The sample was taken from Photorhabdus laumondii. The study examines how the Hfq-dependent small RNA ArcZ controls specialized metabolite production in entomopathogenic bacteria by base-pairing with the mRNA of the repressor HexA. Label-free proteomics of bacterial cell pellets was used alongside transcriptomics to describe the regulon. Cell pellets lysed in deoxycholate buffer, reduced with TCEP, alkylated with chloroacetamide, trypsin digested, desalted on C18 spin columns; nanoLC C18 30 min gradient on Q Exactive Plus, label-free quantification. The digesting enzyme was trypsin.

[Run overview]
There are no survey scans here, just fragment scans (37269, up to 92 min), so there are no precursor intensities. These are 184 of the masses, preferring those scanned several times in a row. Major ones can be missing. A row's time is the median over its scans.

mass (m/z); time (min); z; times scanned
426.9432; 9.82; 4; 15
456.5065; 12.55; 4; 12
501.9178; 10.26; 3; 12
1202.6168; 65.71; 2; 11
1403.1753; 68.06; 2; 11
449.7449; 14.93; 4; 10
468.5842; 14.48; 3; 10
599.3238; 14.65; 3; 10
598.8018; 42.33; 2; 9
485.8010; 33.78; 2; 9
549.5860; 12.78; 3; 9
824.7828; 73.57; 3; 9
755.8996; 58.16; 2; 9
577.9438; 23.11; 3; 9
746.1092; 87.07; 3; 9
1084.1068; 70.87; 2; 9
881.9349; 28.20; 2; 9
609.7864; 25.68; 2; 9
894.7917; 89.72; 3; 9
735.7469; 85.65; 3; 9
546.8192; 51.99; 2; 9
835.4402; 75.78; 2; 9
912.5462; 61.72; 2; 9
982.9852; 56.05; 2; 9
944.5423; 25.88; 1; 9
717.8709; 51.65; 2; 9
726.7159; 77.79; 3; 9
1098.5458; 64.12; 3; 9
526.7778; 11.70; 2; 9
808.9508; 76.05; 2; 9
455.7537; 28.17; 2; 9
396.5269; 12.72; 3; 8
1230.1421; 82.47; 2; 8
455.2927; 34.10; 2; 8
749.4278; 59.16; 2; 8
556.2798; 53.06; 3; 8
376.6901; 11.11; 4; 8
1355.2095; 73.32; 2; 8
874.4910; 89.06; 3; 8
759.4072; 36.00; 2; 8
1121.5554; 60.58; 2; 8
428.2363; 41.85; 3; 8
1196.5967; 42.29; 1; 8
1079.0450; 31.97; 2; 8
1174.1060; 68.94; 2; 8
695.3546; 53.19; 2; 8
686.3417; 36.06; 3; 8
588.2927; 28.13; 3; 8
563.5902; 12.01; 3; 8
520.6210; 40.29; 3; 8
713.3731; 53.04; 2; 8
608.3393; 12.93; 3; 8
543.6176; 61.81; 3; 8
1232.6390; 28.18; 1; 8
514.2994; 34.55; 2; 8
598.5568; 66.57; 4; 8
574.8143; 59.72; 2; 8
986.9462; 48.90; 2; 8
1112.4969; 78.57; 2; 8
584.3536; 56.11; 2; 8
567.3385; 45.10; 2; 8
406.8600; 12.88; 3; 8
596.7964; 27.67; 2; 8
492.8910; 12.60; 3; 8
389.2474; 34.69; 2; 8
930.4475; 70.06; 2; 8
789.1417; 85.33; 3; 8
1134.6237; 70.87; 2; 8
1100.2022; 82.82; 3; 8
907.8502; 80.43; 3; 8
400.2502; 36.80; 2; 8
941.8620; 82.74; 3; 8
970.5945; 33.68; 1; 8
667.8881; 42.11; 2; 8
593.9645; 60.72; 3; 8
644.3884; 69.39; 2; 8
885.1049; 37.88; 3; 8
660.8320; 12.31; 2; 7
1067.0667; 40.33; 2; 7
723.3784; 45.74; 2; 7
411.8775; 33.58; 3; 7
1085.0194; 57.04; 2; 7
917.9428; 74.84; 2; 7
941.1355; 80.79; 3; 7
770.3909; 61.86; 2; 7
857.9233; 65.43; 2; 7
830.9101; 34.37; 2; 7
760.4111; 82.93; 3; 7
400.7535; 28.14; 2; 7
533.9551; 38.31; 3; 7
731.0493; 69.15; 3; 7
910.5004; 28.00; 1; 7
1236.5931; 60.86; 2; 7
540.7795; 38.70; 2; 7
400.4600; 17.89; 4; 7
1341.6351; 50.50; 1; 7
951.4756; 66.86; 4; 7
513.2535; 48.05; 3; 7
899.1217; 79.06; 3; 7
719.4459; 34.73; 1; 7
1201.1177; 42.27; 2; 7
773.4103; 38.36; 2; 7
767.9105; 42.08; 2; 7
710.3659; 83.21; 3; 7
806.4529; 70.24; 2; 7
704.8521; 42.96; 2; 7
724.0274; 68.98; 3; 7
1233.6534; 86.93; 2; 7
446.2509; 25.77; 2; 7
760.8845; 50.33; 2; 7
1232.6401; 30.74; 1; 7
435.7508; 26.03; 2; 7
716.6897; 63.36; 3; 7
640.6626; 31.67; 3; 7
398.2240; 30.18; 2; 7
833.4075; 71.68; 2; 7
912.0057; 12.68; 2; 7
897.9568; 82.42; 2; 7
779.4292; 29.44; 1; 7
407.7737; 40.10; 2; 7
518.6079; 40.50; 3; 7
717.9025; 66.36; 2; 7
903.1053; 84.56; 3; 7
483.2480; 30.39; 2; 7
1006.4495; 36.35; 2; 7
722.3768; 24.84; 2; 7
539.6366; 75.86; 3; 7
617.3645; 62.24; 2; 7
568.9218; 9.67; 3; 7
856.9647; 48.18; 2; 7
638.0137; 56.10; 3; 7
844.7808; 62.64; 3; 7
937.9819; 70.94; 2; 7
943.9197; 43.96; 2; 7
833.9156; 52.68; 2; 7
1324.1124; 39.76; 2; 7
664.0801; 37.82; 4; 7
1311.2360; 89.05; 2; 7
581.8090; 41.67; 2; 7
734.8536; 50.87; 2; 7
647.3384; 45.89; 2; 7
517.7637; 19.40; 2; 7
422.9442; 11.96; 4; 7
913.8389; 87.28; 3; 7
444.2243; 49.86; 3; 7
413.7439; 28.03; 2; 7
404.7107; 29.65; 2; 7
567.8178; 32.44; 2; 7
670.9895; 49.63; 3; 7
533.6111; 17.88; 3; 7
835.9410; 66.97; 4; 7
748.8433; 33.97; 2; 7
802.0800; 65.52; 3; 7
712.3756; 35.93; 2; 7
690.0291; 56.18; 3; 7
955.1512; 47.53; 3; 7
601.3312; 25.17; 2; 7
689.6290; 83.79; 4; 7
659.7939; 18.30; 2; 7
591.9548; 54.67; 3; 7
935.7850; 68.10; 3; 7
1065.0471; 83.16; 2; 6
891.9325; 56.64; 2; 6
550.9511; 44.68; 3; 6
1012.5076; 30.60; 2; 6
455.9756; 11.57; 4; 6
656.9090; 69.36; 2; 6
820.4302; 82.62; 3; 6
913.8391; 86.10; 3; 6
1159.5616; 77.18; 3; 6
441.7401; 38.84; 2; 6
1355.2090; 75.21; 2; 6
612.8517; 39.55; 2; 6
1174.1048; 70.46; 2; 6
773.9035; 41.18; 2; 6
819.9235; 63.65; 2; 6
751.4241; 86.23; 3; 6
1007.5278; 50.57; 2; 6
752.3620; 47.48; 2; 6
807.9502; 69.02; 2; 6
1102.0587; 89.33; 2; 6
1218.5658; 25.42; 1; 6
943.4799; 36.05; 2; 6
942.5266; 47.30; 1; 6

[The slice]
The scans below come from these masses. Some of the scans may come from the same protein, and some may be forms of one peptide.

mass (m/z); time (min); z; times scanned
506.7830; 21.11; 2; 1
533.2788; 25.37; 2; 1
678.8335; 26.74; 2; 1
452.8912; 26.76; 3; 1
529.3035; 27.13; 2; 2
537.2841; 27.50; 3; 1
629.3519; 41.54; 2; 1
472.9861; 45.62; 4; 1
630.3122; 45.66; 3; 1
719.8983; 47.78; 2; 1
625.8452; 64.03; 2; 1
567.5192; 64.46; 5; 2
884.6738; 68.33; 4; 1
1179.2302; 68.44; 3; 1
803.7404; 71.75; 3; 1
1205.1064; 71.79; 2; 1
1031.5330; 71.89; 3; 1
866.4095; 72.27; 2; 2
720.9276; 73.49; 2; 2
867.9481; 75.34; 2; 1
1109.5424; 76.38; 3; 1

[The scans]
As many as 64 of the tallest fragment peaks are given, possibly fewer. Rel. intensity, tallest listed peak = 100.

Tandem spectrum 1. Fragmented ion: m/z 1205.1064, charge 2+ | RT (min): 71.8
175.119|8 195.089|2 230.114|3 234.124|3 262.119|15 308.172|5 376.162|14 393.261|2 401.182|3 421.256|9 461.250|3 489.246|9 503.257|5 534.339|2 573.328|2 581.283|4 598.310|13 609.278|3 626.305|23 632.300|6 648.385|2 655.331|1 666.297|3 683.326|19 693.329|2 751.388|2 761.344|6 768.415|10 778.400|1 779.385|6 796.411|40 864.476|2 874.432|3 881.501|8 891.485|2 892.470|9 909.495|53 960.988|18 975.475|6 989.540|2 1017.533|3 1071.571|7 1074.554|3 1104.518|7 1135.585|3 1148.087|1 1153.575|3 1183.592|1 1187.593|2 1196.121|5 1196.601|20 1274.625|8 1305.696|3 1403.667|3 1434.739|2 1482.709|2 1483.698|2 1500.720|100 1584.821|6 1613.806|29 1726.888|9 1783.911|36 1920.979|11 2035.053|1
Top hit: NFNLHGLLPEAVETIEEQAER
Match probability: 0.99
Source protein: NAD-dependent malic enzyme (maeA, Q7N6K4)
What each peak is: 175.119 = y1; 195.089 = int. HG; 234.124 = a2; 262.119 = b2; 308.172 = int. LHG; 376.162 = b3; 421.256 = int. LHGL; 461.250 = a4; 489.246 = b4; 503.257 = y4; 598.310 = a5; 609.278 = b5-NH3; 626.305 = b5; 632.300 = y5; 655.331 = a6; 666.297 = b6-NH3; 683.326 = b6; 693.329 = y12-H2O(2+); 761.344 = y6; 768.415 = a7; 778.400 = b7-H2O; 779.385 = b7-NH3; 796.411 = b7; 874.432 = y7; 881.501 = a8; 891.485 = b8-H2O; 909.495 = b8; 960.988 = y17(2+); 975.475 = y8; 1017.533 = y18(2+); 1074.554 = y19(2+); 1104.518 = y9; 1135.585 = b10; 1148.087 = y20(2+); 1196.601 = parent-NH3(2+); 1274.625 = y11; 1305.696 = b12; 1403.667 = y12; 1434.739 = b13; 1482.709 = y13-H2O; 1483.698 = y13-NH3; 1500.720 = y13; 1613.806 = y14; 1726.888 = y15; 1783.911 = y16; 1920.979 = y17

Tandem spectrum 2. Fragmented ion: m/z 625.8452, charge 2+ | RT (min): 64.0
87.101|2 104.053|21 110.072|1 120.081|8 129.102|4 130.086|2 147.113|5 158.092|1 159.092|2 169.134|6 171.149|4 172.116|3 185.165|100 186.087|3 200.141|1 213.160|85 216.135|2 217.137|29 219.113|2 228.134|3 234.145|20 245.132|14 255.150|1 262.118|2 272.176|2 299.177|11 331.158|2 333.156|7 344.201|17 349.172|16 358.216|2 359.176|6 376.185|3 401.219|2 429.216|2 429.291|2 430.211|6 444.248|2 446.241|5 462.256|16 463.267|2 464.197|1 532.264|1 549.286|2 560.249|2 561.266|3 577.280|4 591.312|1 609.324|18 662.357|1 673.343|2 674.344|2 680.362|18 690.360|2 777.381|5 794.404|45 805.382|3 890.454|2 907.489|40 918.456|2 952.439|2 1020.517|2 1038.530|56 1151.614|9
Top hit: VLMLNAFLDSK
Match probability: 0.99
Source protein: Antitoxin HicB 1 (hicB1, Q7N1I3)
What each peak is: 104.053 = immonium M; 120.081 = immonium F; 129.102 = y1-H2O; 130.086 = y1-NH3; 147.113 = y1; 158.092 = int. NA-CO; 185.165 = a2; 186.087 = int. NA; 200.141 = int. LN-CO; 213.160 = b2; 216.135 = y2-H2O; 217.137 = int. LM-CO; 219.113 = int. AF; 228.134 = int. LN; 234.145 = y2; 245.132 = int. LM; 331.158 = y3-H2O; 333.156 = int. NAF; 344.201 = b3; 349.172 = y3; 358.216 = int. LML; 359.176 = int. MLN; 376.185 = int. FLD; 430.211 = int. MLNA; 444.248 = y4-H2O; 446.241 = int. LNAF; 462.256 = y4; 463.267 = y4 M+1; 591.312 = y5-H2O; 609.324 = y5; 662.357 = y6-H2O; 680.362 = y6; 777.381 = y7-NH3; 794.404 = y7; 890.454 = y8-NH3; 907.489 = y8; 1020.517 = y9-H2O; 1038.530 = y9; 1151.614 = y10

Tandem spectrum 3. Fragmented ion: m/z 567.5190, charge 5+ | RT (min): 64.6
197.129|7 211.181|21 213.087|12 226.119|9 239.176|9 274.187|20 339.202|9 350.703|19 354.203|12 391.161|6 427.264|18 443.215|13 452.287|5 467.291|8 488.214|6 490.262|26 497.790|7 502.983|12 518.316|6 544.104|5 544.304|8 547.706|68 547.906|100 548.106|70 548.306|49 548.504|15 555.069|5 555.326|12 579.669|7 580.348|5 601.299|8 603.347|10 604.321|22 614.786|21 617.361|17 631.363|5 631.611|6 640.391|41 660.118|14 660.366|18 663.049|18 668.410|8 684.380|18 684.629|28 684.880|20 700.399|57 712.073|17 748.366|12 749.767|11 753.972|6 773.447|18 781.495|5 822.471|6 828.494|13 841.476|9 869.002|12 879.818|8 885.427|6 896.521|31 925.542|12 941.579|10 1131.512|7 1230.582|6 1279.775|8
Top hit: no peptide assigned

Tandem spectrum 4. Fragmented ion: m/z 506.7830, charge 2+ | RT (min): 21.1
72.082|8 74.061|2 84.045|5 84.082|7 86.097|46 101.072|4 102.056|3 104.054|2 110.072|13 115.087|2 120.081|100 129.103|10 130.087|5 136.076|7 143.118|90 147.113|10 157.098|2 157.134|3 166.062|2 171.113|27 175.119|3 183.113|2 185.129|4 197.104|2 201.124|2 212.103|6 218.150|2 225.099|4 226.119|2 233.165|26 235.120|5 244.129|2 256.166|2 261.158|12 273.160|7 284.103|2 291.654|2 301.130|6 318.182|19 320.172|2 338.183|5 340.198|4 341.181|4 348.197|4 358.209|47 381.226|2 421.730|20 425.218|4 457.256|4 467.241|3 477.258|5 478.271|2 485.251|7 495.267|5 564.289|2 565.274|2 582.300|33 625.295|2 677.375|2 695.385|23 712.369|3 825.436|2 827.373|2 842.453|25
Top hit: GLFISHPNK
Match probability: 0.99
Source protein: NAD-dependent malic enzyme (maeA, Q7N6K4)
What each peak is: 84.082 = immonium K-NH3; 86.097 = immonium L/I; 110.072 = immonium H; 120.081 = immonium F; 129.103 = y1-H2O; 130.087 = y1-NH3; 143.118 = a2; 147.113 = y1; 171.113 = b2; 183.113 = int. IS-H2O; 197.104 = int. SH-CO; 201.124 = int. IS; 212.103 = int. PN; 225.099 = int. SH; 235.120 = int. HP; 244.129 = y2-NH3; 261.158 = y2; 291.654 = y5(2+); 318.182 = b3; 320.172 = int. ISH-H2O; 338.183 = int. ISH; 340.198 = y3-H2O; 341.181 = y3-NH3; 348.197 = y6(2+); 358.209 = y3; 421.730 = y7(2+); 425.218 = b8-NH3(2+); 477.258 = y4-H2O; 478.271 = y8(2+); 485.251 = int. FISH; 495.267 = y4; 564.289 = y5-H2O; 565.274 = y5-NH3; 582.300 = y5; 677.375 = y6-H2O; 695.385 = y6; 842.453 = y7

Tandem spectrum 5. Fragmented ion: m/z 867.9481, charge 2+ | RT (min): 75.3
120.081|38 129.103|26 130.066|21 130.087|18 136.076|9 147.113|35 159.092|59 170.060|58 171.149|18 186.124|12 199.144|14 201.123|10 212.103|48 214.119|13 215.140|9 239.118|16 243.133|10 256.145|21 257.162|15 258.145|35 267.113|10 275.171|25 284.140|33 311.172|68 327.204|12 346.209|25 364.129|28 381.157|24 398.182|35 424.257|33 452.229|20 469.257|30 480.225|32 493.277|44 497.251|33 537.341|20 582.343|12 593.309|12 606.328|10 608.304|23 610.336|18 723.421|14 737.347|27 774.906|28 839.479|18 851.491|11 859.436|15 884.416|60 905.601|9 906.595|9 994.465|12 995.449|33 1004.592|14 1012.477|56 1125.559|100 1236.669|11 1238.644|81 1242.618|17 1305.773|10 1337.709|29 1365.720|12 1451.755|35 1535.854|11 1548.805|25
Top hit: WPNVLLQFEDFAQK
Match probability: 0.99
Source protein: NAD-dependent malic enzyme (maeA, Q7N6K4)
What each peak is: 120.081 = immonium F; 129.103 = y1-H2O; 130.087 = y1-NH3; 147.113 = y1; 159.092 = immonium W; 186.124 = int. NV-CO; 212.103 = int. PN; 214.119 = int. NV; 256.145 = a2; 257.162 = y2-H2O; 258.145 = y2-NH3; 275.171 = y2; 284.140 = b2; 311.172 = int. PNV; 327.204 = int. NVL; 346.209 = y3; 381.157 = b3-NH3; 398.182 = b3; 424.257 = int. PNVL; 469.257 = a4; 480.225 = b4-NH3; 493.277 = y4; 497.251 = b4; 537.341 = int. PNVLL; 582.343 = a5; 593.309 = b5-NH3; 608.304 = y5; 610.336 = b5; 723.421 = b6; 737.347 = y6; 774.906 = y13(2+); 859.436 = parent-NH3(2+); 884.416 = y7; 994.465 = y8-H2O; 995.449 = y8-NH3; 1012.477 = y8; 1125.559 = y9; 1238.644 = y10; 1242.618 = b10; 1337.709 = y11; 1451.755 = y12; 1548.805 = y13

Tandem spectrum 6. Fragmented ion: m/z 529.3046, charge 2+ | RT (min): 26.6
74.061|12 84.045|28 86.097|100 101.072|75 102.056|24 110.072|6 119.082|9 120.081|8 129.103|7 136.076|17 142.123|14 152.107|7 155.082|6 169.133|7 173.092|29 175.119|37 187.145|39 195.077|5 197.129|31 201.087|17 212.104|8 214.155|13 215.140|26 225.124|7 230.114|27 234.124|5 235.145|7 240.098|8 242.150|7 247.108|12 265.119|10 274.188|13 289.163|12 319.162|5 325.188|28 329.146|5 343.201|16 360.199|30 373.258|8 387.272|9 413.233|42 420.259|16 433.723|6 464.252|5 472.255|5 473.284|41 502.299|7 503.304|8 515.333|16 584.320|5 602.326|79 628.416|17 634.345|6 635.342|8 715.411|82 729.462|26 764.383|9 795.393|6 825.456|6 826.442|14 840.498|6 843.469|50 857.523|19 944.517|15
Top hit: LTQIELANR
Match probability: 0.99
Source protein: Antitoxin HicB 1 (hicB1, Q7N1I3)
What each peak is: 74.061 = immonium T; 84.045 = immonium E-H2O; 86.097 = immonium L/I; 101.072 = immonium Q; 102.056 = immonium E; 175.119 = y1; 187.145 = a2; 197.129 = b2-H2O; 212.104 = int. TQ-H2O; 214.155 = int. QI-CO; 215.140 = b2; 230.114 = int. TQ; 242.150 = int. QI; 289.163 = y2; 325.188 = b3-H2O; 343.201 = b3; 360.199 = y3; 413.233 = y7-H2O(2+); 464.252 = y8-NH3(2+); 473.284 = y4; 584.320 = y5-H2O; 602.326 = y5; 715.411 = y6; 825.456 = y7-H2O; 826.442 = y7-NH3; 843.469 = y7; 944.517 = y8

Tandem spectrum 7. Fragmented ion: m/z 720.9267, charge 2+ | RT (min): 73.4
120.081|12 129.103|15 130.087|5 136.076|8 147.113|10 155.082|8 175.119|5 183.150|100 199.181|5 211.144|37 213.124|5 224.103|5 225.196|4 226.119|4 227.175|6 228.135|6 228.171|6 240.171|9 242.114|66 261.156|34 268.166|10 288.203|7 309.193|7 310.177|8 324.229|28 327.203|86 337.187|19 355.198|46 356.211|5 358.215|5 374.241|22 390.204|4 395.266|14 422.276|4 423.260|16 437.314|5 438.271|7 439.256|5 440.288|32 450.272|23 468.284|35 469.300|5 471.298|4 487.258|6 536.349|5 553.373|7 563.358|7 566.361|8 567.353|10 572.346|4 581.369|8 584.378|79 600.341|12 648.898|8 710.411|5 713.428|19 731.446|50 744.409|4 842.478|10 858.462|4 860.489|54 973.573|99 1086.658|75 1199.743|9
Top hit: SGPILLEFPLLNK
Match probability: 0.99
Source protein: NAD-dependent malic enzyme (maeA, Q7N6K4)
What each peak is: 120.081 = immonium F; 129.103 = y1-H2O; 130.087 = y1-NH3; 147.113 = y1; 155.082 = int. GP; 183.150 = int. PI-CO; 199.181 = int. IL-CO; 211.144 = int. PI; 224.103 = b3-H2O; 227.175 = int. IL; 228.135 = int. LN; 242.114 = b3; 261.156 = y2; 268.166 = int. GPI; 324.229 = int. PIL; 327.203 = a4; 337.187 = b4-H2O; 355.198 = b4; 358.215 = int. FPL; 374.241 = y3; 390.204 = int. LEF; 437.314 = int. PILL; 438.271 = int. PLLN; 440.288 = a5; 450.272 = b5-H2O; 468.284 = b5; 469.300 = int. ILLE; 471.298 = int. FPLL; 487.258 = int. LEFP; 553.373 = a6; 563.358 = b6-H2O; 566.361 = int. PILLE; 567.353 = y5-NH3; 581.369 = b6; 584.378 = y5; 648.898 = y11(2+); 710.411 = b7; 713.428 = int. PILLEF; 731.446 = y6; 842.478 = y7-H2O; 860.489 = y7; 973.573 = y8; 1086.658 = y9; 1199.743 = y10

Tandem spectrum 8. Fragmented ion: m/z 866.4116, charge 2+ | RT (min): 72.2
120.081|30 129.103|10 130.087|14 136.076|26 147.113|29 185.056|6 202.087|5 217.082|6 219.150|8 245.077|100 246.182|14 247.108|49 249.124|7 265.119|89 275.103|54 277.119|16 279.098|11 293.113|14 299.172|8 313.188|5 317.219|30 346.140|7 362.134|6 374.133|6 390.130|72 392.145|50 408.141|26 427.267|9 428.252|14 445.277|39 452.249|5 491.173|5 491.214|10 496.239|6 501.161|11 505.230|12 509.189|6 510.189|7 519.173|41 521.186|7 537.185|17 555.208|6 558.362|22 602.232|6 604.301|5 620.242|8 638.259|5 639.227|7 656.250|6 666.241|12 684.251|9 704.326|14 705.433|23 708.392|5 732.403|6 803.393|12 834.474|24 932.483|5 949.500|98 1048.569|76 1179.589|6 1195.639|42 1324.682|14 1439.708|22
Top hit: EYDEFVDEFIQAVK
Match probability: 0.99
Source protein: NAD-dependent malic enzyme (maeA, Q7N6K4)
What each peak is: 120.081 = immonium F; 129.103 = y1-H2O; 130.087 = y1-NH3; 136.076 = immonium Y; 147.113 = y1; 217.082 = int. DE-CO; 245.077 = int. DE; 246.182 = y2; 249.124 = int. EF-CO; 265.119 = a2; 275.103 = b2-H2O; 277.119 = int. EF; 279.098 = int. YD; 293.113 = b2; 299.172 = int. QAV; 313.188 = int. IQA; 317.219 = y3; 374.133 = int. DEF-H2O; 390.130 = b3-H2O; 392.145 = int. DEF; 408.141 = b3; 427.267 = y4-H2O; 428.252 = y4-NH3; 445.277 = y4; 491.214 = int. DEFV; 505.230 = int. DEFI; 509.189 = a4; 519.173 = b4-H2O; 537.185 = b4; 555.208 = int. YDEF; 558.362 = y5; 656.250 = a5; 666.241 = b5-H2O; 684.251 = b5; 705.433 = y6; 834.474 = y7; 949.500 = y8; 1048.569 = y9; 1195.639 = y10; 1324.682 = y11; 1439.708 = y12

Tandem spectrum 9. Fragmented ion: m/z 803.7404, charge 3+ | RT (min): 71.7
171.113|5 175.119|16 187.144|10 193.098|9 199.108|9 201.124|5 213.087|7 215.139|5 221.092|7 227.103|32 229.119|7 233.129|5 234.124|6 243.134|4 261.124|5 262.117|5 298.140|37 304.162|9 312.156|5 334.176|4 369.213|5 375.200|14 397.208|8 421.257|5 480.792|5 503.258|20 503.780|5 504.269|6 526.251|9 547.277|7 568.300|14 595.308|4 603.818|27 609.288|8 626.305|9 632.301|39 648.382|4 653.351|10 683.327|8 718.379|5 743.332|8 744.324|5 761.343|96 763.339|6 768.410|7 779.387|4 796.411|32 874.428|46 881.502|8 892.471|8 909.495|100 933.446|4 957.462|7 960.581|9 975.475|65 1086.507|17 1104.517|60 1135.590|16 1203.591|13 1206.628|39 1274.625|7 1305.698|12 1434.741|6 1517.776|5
Same neutral mass as scan 1, at another charge and at about the same time. The peaks in common include that scan's y1, y4, y5, y6, y7, y8, y9 and y11.
Top hit: NFNLHGLLPEAVETIEEQAER
Match probability: 0.99
Source protein: NAD-dependent malic enzyme (maeA, Q7N6K4)
What each peak is: 171.113 = int. GL; 175.119 = y1; 187.144 = int. TI-CO; 199.108 = int. PE-CO; 201.124 = int. VE-CO; 215.139 = int. TI; 227.103 = int. PE; 229.119 = int. VE; 234.124 = a2; 243.134 = int. IE; 262.117 = b2; 298.140 = int. PEA; 304.162 = y2; 375.200 = y3; 397.208 = int. PEAV; 421.257 = int. LHGL; 503.258 = y4; 503.780 = b9(2+); 504.269 = y4 M+1; 526.251 = int. PEAVE; 568.300 = b10(2+); 595.308 = b11-NH3(2+); 603.818 = b11(2+); 626.305 = b5; 632.301 = y5; 653.351 = b12(2+); 683.327 = b6; 743.332 = y6-H2O; 744.324 = y6-NH3; 761.343 = y6; 768.410 = a7; 779.387 = b7-NH3; 796.411 = b7; 874.428 = y7; 881.502 = a8; 909.495 = b8; 957.462 = y8-H2O; 975.475 = y8; 1086.507 = y9-H2O; 1104.517 = y9; 1135.590 = b10; 1203.591 = y10; 1206.628 = b11; 1274.625 = y11; 1305.698 = b12; 1434.741 = b13; 1517.776 = b14-H2O

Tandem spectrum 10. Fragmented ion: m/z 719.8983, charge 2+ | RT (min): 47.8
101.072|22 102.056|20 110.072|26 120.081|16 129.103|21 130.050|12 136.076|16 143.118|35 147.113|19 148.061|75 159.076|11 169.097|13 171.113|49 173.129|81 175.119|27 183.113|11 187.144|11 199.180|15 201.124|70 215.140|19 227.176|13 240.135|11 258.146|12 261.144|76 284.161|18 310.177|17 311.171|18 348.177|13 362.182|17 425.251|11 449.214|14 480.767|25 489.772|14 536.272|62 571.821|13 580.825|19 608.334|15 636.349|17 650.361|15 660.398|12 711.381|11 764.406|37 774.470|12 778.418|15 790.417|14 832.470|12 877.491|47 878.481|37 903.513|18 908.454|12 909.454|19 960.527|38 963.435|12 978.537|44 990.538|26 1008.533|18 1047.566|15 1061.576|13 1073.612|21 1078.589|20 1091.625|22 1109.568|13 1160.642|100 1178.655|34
Top hit: VASAIGHQLTLSIE
Match probability: 0.99
Source protein: Antitoxin HicB 1 (hicB1, Q7N1I3)
What each peak is: 101.072 = immonium Q; 102.056 = immonium E; 110.072 = immonium H; 130.050 = y1-H2O; 143.118 = a2; 148.061 = y1; 159.076 = int. AS; 171.113 = b2; 173.129 = int. LS-CO; 183.113 = int. LS-H2O; 187.144 = int. LT-CO; 201.124 = int. LS; 215.140 = int. LT; 240.135 = b3-H2O; 258.146 = b3; 261.144 = y2; 311.171 = b4-H2O; 348.177 = y3; 480.767 = b10-H2O(2+); 489.772 = b10(2+); 580.825 = b12-H2O(2+); 636.349 = b7; 711.381 = parent-NH3(2+); 764.406 = b8; 877.491 = b9; 878.481 = b9 M+1; 960.527 = b10-H2O; 978.537 = b10; 1073.612 = b11-H2O; 1091.625 = b11; 1160.642 = b12-H2O; 1178.655 = b12

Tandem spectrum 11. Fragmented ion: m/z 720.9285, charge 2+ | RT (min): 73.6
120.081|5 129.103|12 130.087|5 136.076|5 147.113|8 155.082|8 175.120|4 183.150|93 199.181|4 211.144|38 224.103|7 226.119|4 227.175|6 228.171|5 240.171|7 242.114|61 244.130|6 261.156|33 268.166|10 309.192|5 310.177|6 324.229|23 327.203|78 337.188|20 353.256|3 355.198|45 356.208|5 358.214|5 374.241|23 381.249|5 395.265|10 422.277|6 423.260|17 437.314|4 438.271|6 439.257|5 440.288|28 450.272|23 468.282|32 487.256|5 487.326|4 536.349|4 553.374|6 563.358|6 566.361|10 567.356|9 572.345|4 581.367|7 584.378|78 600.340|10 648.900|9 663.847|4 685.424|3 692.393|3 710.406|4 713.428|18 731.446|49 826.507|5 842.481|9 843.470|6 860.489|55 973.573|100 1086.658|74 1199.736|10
The same precursor as scan 7 and at about the same time. Recurring here: scan 7's y3, y5, y6, y7, y8, y9, y10 and y11(2+).
Top hit: SGPILLEFPLLNK
Match probability: 0.99
Source protein: NAD-dependent malic enzyme (maeA, Q7N6K4)
What each peak is: 120.081 = immonium F; 129.103 = y1-H2O; 130.087 = y1-NH3; 147.113 = y1; 155.082 = int. GP; 183.150 = int. PI-CO; 199.181 = int. IL-CO; 211.144 = int. PI; 224.103 = b3-H2O; 227.175 = int. IL; 242.114 = b3; 244.130 = y2-NH3; 261.156 = y2; 268.166 = int. GPI; 324.229 = int. PIL; 327.203 = a4; 337.188 = b4-H2O; 355.198 = b4; 358.214 = int. FPL; 374.241 = y3; 381.249 = int. GPIL; 437.314 = int. PILL; 438.271 = int. PLLN; 440.288 = a5; 450.272 = b5-H2O; 468.282 = b5; 487.256 = int. LEFP; 487.326 = y4; 553.374 = a6; 563.358 = b6-H2O; 566.361 = int. PILLE; 567.356 = y5-NH3; 581.367 = b6; 584.378 = y5; 648.900 = y11(2+); 692.393 = b7-H2O; 710.406 = b7; 713.428 = int. PILLEF; 731.446 = y6; 842.481 = y7-H2O; 843.470 = y7-NH3; 860.489 = y7; 973.573 = y8; 1086.658 = y9; 1199.736 = y10

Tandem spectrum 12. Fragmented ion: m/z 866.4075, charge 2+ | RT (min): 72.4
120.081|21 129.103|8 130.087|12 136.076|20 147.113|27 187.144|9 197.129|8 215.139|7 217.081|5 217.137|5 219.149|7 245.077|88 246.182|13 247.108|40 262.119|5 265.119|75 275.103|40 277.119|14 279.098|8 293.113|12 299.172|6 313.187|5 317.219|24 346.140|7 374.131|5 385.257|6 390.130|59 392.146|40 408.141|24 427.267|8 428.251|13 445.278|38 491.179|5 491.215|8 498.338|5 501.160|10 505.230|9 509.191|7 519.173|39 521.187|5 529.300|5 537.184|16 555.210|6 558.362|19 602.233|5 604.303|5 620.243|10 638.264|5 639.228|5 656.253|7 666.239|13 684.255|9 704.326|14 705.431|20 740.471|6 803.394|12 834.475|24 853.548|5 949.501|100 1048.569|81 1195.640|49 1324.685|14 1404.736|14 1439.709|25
The same precursor as scan 8 and at about the same time. Shared peaks include scan 8's y5, y6, y7, y8, y9, y10, y11 and y12.
Top hit: EYDEFVDEFIQAVK
Match probability: 0.99
Source protein: NAD-dependent malic enzyme (maeA, Q7N6K4)
What each peak is: 120.081 = immonium F; 129.103 = y1-H2O; 130.087 = y1-NH3; 136.076 = immonium Y; 147.113 = y1; 217.081 = int. DE-CO; 245.077 = int. DE; 246.182 = y2; 265.119 = a2; 275.103 = b2-H2O; 277.119 = int. EF; 279.098 = int. YD; 293.113 = b2; 299.172 = int. QAV; 313.187 = int. IQA; 317.219 = y3; 374.131 = int. DEF-H2O; 390.130 = b3-H2O; 392.146 = int. DEF; 408.141 = b3; 427.267 = y4-H2O; 428.251 = y4-NH3; 445.278 = y4; 491.215 = int. DEFV; 505.230 = int. DEFI; 509.191 = a4; 519.173 = b4-H2O; 537.184 = b4; 555.210 = int. YDEF; 558.362 = y5; 656.253 = a5; 666.239 = b5-H2O; 684.255 = b5; 705.431 = y6; 834.475 = y7; 949.501 = y8; 1048.569 = y9; 1195.640 = y10; 1324.685 = y11; 1439.709 = y12

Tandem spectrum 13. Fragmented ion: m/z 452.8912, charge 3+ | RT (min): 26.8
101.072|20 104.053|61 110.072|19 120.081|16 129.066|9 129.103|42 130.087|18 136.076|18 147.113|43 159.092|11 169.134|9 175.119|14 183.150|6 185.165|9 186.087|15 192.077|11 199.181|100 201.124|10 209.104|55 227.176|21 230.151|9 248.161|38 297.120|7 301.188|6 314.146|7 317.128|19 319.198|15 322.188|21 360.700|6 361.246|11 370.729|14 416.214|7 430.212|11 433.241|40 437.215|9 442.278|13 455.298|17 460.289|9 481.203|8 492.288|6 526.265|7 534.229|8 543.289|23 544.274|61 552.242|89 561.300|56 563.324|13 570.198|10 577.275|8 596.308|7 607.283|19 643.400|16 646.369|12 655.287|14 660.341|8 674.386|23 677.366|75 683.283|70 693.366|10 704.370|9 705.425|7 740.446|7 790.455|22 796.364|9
Top hit: AHIDDMLQNATK
Match probability: 0.99
Source protein: NAD-dependent malic enzyme (maeA, Q7N6K4)
What each peak is: 101.072 = immonium Q; 104.053 = immonium M; 110.072 = immonium H; 129.103 = y1-H2O; 130.087 = y1-NH3; 147.113 = y1; 186.087 = int. NA; 209.104 = b2; 230.151 = y2-H2O; 248.161 = y2; 301.188 = y3-H2O; 314.146 = int. QNA; 319.198 = y3; 322.188 = b3; 416.214 = y4-NH3; 433.241 = y4; 437.215 = b4; 481.203 = int. HIDD; 534.229 = b5-H2O; 543.289 = y5-H2O; 544.274 = y5-NH3; 552.242 = b5; 561.300 = y5; 655.287 = a6; 674.386 = y6; 683.283 = b6; 796.364 = b7

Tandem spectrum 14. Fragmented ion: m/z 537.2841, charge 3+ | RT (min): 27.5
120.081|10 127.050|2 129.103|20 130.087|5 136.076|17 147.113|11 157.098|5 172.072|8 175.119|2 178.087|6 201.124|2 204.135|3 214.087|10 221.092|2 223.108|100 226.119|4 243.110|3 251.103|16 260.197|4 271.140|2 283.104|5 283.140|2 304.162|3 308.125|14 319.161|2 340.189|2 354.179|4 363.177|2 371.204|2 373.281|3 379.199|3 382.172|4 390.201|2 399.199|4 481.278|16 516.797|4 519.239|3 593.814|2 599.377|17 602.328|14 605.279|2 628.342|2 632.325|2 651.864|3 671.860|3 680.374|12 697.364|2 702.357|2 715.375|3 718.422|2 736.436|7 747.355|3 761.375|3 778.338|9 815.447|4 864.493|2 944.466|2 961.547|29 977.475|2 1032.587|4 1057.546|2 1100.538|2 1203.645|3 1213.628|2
Top hit: SYGVGNAPQHPELLK
Match probability: 0.99
Source protein: L-asparaginase 1 (ansA, A0A6L9JFG6)
What each peak is: 129.103 = y1-H2O; 130.087 = y1-NH3; 136.076 = immonium Y; 147.113 = y1; 157.098 = int. GV; 172.072 = int. GN; 221.092 = int. YG; 223.108 = a2; 226.119 = int. PQ; 243.110 = int. GNA; 251.103 = b2; 260.197 = y2; 271.140 = int. VGN; 283.140 = int. NAP; 308.125 = b3; 340.189 = int. PEL; 363.177 = int. PQH; 373.281 = y3; 481.278 = y8(2+); 516.797 = y9(2+); 593.814 = y11-NH3(2+); 599.377 = y5; 602.328 = y11(2+); 651.864 = y12(2+); 671.860 = y13-NH3(2+); 680.374 = y13(2+); 702.357 = int. PQHPEL; 718.422 = y6-H2O; 736.436 = y6; 864.493 = y7; 961.547 = y8; 1032.587 = y9; 1203.645 = y11

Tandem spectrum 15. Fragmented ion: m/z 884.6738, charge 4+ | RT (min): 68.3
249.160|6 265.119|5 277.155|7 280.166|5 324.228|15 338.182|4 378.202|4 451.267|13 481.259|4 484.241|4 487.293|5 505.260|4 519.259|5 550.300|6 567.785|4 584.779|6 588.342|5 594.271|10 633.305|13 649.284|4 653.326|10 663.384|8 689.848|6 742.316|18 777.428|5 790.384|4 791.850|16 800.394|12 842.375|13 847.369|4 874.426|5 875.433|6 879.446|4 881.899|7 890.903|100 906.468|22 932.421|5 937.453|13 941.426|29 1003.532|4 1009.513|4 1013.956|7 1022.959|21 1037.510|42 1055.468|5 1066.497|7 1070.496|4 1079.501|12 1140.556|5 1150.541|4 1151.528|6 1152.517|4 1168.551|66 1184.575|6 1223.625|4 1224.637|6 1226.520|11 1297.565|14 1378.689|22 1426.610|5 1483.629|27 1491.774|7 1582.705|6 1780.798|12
Top hit: LLDAHLNEMMPIIYTPTVGEAC(cam)EHFSDIYR
Match probability: 0.99
Source protein: NAD-dependent malic enzyme (maeA, Q7N6K4)
What each peak is: 249.160 = int. IY-CO; 265.119 = int. YT; 277.155 = int. IY; 324.228 = int. PII; 338.182 = y2; 378.202 = int. IYT; 451.267 = y3; 484.241 = int. PTVGE; 487.293 = int. PIIY; 519.259 = b9(2+); 550.300 = b5; 584.779 = b10(2+); 588.342 = int. PIIYT; 594.271 = y15(3+); 633.305 = b11(2+); 649.284 = y10(2+); 653.326 = y5; 663.384 = b6; 689.848 = b12(2+); 742.316 = y12(2+); 777.428 = b7; 791.850 = y13(2+); 800.394 = y6; 842.375 = y14(2+); 881.899 = y15-H2O(2+); 890.903 = y15(2+); 906.468 = b8; 932.421 = y16-H2O(2+); 937.453 = y7; 941.426 = y16(2+); 1009.513 = a9; 1013.956 = y17-H2O(2+); 1022.959 = y17(2+); 1037.510 = b9; 1066.497 = y8; 1070.496 = y18-H2O(2+); 1079.501 = y18(2+); 1140.556 = a10; 1150.541 = b10-H2O; 1151.528 = b10-NH3; 1152.517 = b10-NH3 M+1; 1168.551 = b10; 1184.575 = y20(2+); 1226.520 = y9; 1297.565 = y10; 1378.689 = b12; 1426.610 = y11; 1483.629 = y12; 1491.774 = b13; 1582.705 = y13; 1780.798 = y15

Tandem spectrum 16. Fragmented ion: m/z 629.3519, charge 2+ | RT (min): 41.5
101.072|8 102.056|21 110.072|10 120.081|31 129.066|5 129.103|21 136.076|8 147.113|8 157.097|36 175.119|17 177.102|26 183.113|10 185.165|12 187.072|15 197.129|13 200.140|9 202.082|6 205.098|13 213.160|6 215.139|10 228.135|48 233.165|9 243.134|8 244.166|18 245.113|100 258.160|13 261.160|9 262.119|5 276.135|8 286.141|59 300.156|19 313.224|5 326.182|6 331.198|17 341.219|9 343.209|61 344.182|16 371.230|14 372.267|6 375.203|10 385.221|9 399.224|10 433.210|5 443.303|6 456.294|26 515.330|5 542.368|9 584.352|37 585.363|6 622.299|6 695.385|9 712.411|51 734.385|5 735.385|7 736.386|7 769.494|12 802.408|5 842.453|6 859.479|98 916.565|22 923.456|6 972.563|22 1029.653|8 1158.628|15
Top hit: TRLARGGFSHR
Match probability: 0.65
Source protein: Antitoxin HicB 1 (hicB1, Q7N1I3), if the peptide is right
What each peak is: 110.072 = immonium H; 120.081 = immonium F; 175.119 = y1; 258.160 = b2; 262.119 = int. GGF; 371.230 = b3; 399.224 = y3; 695.385 = b7-NH3; 712.411 = b7; 842.453 = b8-NH3; 859.479 = b8

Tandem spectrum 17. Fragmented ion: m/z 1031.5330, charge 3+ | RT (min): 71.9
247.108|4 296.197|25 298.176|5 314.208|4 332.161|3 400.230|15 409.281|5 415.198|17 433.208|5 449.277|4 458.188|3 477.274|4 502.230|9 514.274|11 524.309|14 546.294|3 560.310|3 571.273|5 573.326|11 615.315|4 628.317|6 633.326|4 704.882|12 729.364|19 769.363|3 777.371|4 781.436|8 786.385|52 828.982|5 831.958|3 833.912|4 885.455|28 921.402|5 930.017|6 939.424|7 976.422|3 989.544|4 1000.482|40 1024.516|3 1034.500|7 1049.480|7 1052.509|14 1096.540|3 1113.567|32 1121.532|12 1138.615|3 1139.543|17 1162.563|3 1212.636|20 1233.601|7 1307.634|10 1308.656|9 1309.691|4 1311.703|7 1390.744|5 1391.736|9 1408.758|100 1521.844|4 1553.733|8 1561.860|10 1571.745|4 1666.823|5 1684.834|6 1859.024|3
Top hit: LSLYTSC(cam)GGISPAYTLPVVLDVGTNNPQR
Match probability: 0.99
Source protein: NAD-dependent malic enzyme (maeA, Q7N6K4)
What each peak is: 296.197 = b3-H2O; 298.176 = int. ISP; 314.208 = b3; 332.161 = int. PAY; 400.230 = y3; 409.281 = int. LPVV; 433.208 = int. PAYT; 449.277 = a4; 477.274 = b4; 514.274 = y4; 524.309 = int. PVVLD; 546.294 = int. PAYTL; 560.310 = b5-H2O; 628.317 = y5; 704.882 = y13(2+); 729.364 = y6; 769.363 = y7-NH3; 786.385 = y7; 885.455 = y8; 939.424 = b9; 1000.482 = y9; 1024.516 = a10; 1034.500 = b10-H2O; 1052.509 = b10; 1096.540 = y10-NH3; 1113.567 = y10; 1121.532 = b11-H2O; 1139.543 = b11; 1212.636 = y11; 1307.634 = b13; 1308.656 = y25(2+); 1311.703 = y12; 1390.744 = y13-H2O; 1391.736 = y13-NH3; 1408.758 = y13; 1521.844 = y14; 1553.733 = b15-H2O; 1571.745 = b15; 1666.823 = b16-H2O; 1684.834 = b16

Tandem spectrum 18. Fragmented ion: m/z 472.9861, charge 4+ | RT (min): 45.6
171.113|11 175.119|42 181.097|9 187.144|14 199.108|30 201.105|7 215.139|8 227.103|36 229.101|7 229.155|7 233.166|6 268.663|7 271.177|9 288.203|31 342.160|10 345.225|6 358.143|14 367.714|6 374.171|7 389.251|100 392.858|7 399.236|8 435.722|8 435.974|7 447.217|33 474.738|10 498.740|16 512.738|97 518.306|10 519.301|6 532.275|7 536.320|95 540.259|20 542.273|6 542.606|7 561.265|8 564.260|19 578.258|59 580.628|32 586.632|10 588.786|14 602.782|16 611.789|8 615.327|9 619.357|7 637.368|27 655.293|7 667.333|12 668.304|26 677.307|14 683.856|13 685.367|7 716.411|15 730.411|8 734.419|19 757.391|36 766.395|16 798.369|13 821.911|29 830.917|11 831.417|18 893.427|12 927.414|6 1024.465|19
Top hit: MPEFHRPEMPTFTIR
Match probability: 0.99
Source protein: L-asparaginase 1 (ansA, A0A6L9JFG6)
What each peak is: 171.113 = int. PT-CO; 175.119 = y1; 181.097 = int. PT-H2O; 187.144 = int. TI-CO; 199.108 = int. PT; 201.105 = a2; 215.139 = int. TI; 227.103 = int. PE; 229.101 = b2; 268.663 = y4(2+); 271.177 = y2-NH3; 288.203 = y2; 342.160 = b8(3+); 358.143 = b3; 367.714 = y6(2+); 374.171 = int. PEF; 389.251 = y3; 447.217 = int. PTFT; 512.738 = b8(2+); 518.306 = y4-H2O; 519.301 = y4-H2O M+1; 536.320 = y4; 578.258 = b9(2+); 586.632 = y14(3+); 615.327 = y10-H2O(2+); 619.357 = y5-H2O; 637.368 = y5; 667.333 = int. PEFHR; 668.304 = b11-H2O(2+); 677.307 = b11(2+); 683.856 = y11-H2O(2+); 716.411 = y6-H2O; 734.419 = y6; 757.391 = y12-H2O(2+); 766.395 = y12(2+); 798.369 = b6; 821.911 = y13-H2O(2+); 830.917 = y13(2+); 831.417 = y13(2+) M+1; 1024.465 = b8

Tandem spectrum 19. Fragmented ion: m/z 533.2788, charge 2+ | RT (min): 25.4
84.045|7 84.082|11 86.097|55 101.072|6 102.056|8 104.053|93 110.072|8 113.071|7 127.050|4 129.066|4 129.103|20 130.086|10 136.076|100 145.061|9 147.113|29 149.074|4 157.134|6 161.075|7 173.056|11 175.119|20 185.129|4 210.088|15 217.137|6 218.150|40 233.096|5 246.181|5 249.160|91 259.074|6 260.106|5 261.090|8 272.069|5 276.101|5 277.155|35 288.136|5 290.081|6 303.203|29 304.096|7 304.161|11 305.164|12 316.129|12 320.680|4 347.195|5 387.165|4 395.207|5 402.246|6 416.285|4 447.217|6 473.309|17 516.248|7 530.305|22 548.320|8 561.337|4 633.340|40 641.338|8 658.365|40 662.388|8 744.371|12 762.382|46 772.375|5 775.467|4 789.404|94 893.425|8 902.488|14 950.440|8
Top hit: YLMQQNLR
Match probability: 0.99
Source protein: L-asparaginase 1 (ansA, A0A6L9JFG6)
What each peak is: 84.045 = immonium Q-NH3; 86.097 = immonium L/I; 101.072 = immonium Q; 104.053 = immonium M; 136.076 = immonium Y; 175.119 = y1; 249.160 = a2; 260.106 = int. MQ; 277.155 = b2; 395.207 = y6(2+); 402.246 = y3; 530.305 = y4; 641.338 = y5-NH3; 658.365 = y5; 772.375 = y6-NH3; 789.404 = y6; 902.488 = y7

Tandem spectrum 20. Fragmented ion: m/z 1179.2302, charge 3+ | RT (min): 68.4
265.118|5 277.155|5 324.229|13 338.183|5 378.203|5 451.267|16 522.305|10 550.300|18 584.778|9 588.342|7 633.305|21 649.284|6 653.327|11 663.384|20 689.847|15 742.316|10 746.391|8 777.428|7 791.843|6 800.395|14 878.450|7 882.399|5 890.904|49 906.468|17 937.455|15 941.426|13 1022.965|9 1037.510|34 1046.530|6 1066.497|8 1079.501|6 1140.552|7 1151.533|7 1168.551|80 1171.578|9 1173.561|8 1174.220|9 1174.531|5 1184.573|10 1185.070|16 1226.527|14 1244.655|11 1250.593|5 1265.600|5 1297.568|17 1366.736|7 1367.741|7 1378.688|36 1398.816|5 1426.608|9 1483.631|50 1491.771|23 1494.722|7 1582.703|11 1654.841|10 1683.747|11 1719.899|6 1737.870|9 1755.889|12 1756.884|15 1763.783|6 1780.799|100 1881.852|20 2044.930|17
Same neutral mass as scan 15, in a different charge state and at about the same time. Recurring here: scan 15's y12(2+), y13, y15, y15(2+), y16(2+), y17(2+), y18(2+) and y20(2+).
Top hit: LLDAHLNEMMPIIYTPTVGEAC(cam)EHFSDIYR
Match probability: 0.99
Source protein: NAD-dependent malic enzyme (maeA, Q7N6K4)
What each peak is: 265.118 = int. YT; 277.155 = int. IY; 324.229 = int. PII; 338.183 = y2; 378.203 = int. IYT; 451.267 = y3; 522.305 = a5; 550.300 = b5; 584.778 = b10(2+); 588.342 = int. PIIYT; 633.305 = b11(2+); 649.284 = y10(2+); 653.327 = y5; 663.384 = b6; 689.847 = b12(2+); 742.316 = y12(2+); 746.391 = b13(2+); 777.428 = b7; 800.395 = y6; 878.450 = b15(2+); 890.904 = y15(2+); 906.468 = b8; 937.455 = y7; 941.426 = y16(2+); 1022.965 = y17(2+); 1037.510 = b9; 1046.530 = b19-H2O(2+); 1066.497 = y8; 1079.501 = y18(2+); 1140.552 = a10; 1151.533 = b10-NH3; 1168.551 = b10; 1173.561 = parent-NH3(3+); 1184.573 = y20(2+); 1185.070 = y20(2+) M+1; 1226.527 = y9; 1265.600 = b11; 1297.568 = y10; 1378.688 = b12; 1426.608 = y11; 1483.631 = y12; 1491.771 = b13; 1582.703 = y13; 1654.841 = b14; 1683.747 = y14; 1737.870 = b15-H2O; 1755.889 = b15; 1756.884 = b15 M+1; 1763.783 = y15-NH3; 1780.799 = y15; 1881.852 = y16

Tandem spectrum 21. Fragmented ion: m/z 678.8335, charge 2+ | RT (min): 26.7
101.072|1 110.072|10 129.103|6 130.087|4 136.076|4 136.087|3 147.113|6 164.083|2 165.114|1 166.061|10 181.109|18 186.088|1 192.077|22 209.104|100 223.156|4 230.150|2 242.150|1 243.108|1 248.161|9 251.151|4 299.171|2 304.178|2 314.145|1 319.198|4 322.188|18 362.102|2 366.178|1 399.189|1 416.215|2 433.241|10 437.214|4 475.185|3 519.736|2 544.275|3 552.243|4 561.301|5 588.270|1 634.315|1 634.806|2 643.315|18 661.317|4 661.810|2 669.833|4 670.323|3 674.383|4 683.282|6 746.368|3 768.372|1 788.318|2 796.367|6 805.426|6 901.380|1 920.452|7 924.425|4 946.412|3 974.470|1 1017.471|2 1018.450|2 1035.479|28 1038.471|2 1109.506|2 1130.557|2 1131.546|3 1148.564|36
Same neutral mass as scan 13, at another charge and at about the same time. The peaks in common include that scan's b6, b7, y1, y2, y3, y4, y5 and y6.
Top hit: AHIDDMLQNATK
Match probability: 0.99
Source protein: NAD-dependent malic enzyme (maeA, Q7N6K4)
What each peak is: 101.072 = immonium Q; 110.072 = immonium H; 129.103 = y1-H2O; 130.087 = y1-NH3; 147.113 = y1; 181.109 = a2; 186.088 = int. NA; 209.104 = b2; 223.156 = int. HI-CO; 230.150 = y2-H2O; 242.150 = int. LQ; 243.108 = int. QN; 248.161 = y2; 251.151 = int. HI; 304.178 = b3-H2O; 314.145 = int. QNA; 319.198 = y3; 322.188 = b3; 362.102 = int. DDM; 366.178 = int. HID; 416.215 = y4-NH3; 433.241 = y4; 437.214 = b4; 475.185 = int. IDDM; 519.736 = b9(2+); 544.275 = y5-NH3; 552.243 = b5; 561.301 = y5; 634.315 = y11-H2O(2+); 634.806 = y11-NH3(2+); 643.315 = y11(2+); 669.833 = parent-H2O(2+); 670.323 = parent-NH3(2+); 674.383 = y6; 683.282 = b6; 768.372 = a7; 796.367 = b7; 805.426 = y7; 920.452 = y8; 924.425 = b8; 1017.471 = y9-H2O; 1018.450 = y9-NH3; 1035.479 = y9; 1038.471 = b9; 1109.506 = b10; 1130.557 = y10-H2O; 1131.546 = y10-NH3; 1148.564 = y10

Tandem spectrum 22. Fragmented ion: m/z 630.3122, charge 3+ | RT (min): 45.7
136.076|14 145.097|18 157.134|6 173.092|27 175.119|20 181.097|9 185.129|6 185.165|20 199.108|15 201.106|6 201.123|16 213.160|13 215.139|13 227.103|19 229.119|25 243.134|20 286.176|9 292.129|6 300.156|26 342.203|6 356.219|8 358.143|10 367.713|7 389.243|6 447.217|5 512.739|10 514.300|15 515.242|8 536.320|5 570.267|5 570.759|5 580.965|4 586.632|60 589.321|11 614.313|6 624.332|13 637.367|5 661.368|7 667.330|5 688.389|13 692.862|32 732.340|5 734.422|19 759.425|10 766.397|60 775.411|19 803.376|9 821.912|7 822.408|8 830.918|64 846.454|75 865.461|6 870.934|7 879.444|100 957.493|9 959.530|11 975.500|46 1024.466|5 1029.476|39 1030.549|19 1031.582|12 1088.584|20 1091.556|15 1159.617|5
The same neutral mass as scan 18, at another charge and at about the same time. The peaks in common include that scan's y1, y4, y5, y6, y6(2+), y12(2+), y13(2+) and y14(3+).
Top hit: MPEFHRPEMPTFTIR
Match probability: 0.99
Source protein: L-asparaginase 1 (ansA, A0A6L9JFG6)
What each peak is: 175.119 = y1; 201.106 = a2; 358.143 = b3; 367.713 = y6(2+); 447.217 = int. PTFT; 512.739 = b8(2+); 536.320 = y4; 586.632 = y14(3+); 624.332 = y10(2+); 637.367 = y5; 667.330 = int. PEFHR; 692.862 = y11(2+); 734.422 = y6; 766.397 = y12(2+); 821.912 = y13-H2O(2+); 822.408 = y13-NH3(2+); 830.918 = y13(2+); 865.461 = y7; 870.934 = y14-NH3(2+); 879.444 = y14(2+); 1024.466 = b8; 1091.556 = y9
Probable co-eluting peptide: TAIESAVAELEK [z=2] - 173.092 = b2; 286.176 = b3; 389.243 = y3; 589.321 = y5; 688.389 = y6; 759.425 = y7; 846.454 = y8; 975.500 = y9; 1088.584 = y10; 1159.617 = y11

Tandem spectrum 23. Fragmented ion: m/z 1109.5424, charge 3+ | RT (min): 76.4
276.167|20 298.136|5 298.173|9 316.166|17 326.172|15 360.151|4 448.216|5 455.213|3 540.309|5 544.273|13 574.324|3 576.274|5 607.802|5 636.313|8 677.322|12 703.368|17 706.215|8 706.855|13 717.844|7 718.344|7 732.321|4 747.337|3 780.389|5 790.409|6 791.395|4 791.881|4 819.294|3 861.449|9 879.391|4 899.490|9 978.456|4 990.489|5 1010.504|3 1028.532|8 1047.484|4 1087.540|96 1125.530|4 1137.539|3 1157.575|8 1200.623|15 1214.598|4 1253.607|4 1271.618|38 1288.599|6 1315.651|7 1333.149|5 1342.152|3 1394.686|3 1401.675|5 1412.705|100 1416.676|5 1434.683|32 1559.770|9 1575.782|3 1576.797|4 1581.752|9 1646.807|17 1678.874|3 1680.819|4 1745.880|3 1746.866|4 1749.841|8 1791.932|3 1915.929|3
Top hit: YPVTLEPVEEGGYFVSFPDIPEALTQGDTR
Match probability: 0.80
Other contenders: PYVTLEPVEEGGYFVSFPDIPEALTQGDTR [0.15]
The order of two neighbouring residues is in doubt.
Source protein: Antitoxin HicB 1 (hicB1, Q7N1I3), if the peptide is right
What each peak is under the best match: 276.167 = y2; 298.136 = int. PEA; 298.173 = int. PVT; 326.172 = int. EPV; 360.151 = int. FPD; 448.216 = y4; 455.213 = int. EPVE; 540.309 = int. PVTLE; 544.273 = y10(2+); 574.324 = b5; 576.274 = y5; 677.322 = y6; 703.368 = b6; 706.855 = y13(2+); 780.389 = y14(2+); 790.409 = y7; 861.449 = y8; 899.490 = b8; 990.489 = y9; 1028.532 = b9; 1087.540 = y10; 1157.575 = b10; 1200.623 = y11; 1214.598 = b11; 1253.607 = b12-H2O; 1271.618 = b12; 1315.651 = y12; 1394.686 = y13-H2O; 1412.705 = y13; 1416.676 = b13-H2O; 1434.683 = b13; 1559.770 = y14; 1581.752 = b14; 1646.807 = y15; 1680.819 = b15; 1745.880 = y16; 1746.866 = y16 M+1; 1749.841 = b16-H2O

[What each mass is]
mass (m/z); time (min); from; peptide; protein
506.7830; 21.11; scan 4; GLFISHPNK; maeA
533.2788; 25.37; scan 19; YLMQQNLR; ansA
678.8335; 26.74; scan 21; AHIDDMLQNATK; maeA
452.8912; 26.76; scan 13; AHIDDMLQNATK; maeA
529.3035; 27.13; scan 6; LTQIELANR; hicB1
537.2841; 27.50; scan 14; SYGVGNAPQHPELLK; ansA
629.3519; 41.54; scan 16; TRLARGGFSHR (uncertain); hicB1, if the peptide is right
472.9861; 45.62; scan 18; MPEFHRPEMPTFTIR; ansA
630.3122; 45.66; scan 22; MPEFHRPEMPTFTIR; ansA
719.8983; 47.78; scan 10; VASAIGHQLTLSIE; hicB1
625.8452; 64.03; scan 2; VLMLNAFLDSK; hicB1
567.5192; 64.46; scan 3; unknown; -
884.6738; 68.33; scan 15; LLDAHLNEMMPIIYTPTVGEAC(cam)EHFSDIYR; maeA
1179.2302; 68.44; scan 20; LLDAHLNEMMPIIYTPTVGEAC(cam)EHFSDIYR; maeA
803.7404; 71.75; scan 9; NFNLHGLLPEAVETIEEQAER; maeA
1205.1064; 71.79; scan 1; NFNLHGLLPEAVETIEEQAER; maeA
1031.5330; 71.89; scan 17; LSLYTSC(cam)GGISPAYTLPVVLDVGTNNPQR; maeA
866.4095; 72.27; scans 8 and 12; EYDEFVDEFIQAVK; maeA
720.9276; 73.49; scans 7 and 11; SGPILLEFPLLNK; maeA
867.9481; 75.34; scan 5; WPNVLLQFEDFAQK; maeA
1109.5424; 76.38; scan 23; YPVTLEPVEEGGYFVSFPDIPEALTQGDTR (uncertain); hicB1, if the peptide is right

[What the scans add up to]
- Scans 1, 4, 5, 7, 8, 9, 11, 12, 13, 15, 17, 20 and 21: 8 peptides of NAD-dependent malic enzyme (maeA, Q7N6K4). These scans cover residues 16-28, 39-59, 91-120, 124-144, 176-204, 222-235 and 238-251 of its 565 residues.
- Scans 2, 6 and 10: 3 peptides of Antitoxin HicB 1 (hicB1, Q7N1I3). These scans cover residues 97-116 and 142-155 of its 155 residues. Scans 16 and 23 may belong here too.
- Scans 14, 18, 19 and 22: 3 peptides of L-asparaginase 1 (ansA, A0A6L9JFG6). These scans cover residues 38-52, 241-255 and 324-331 of its 339 residues.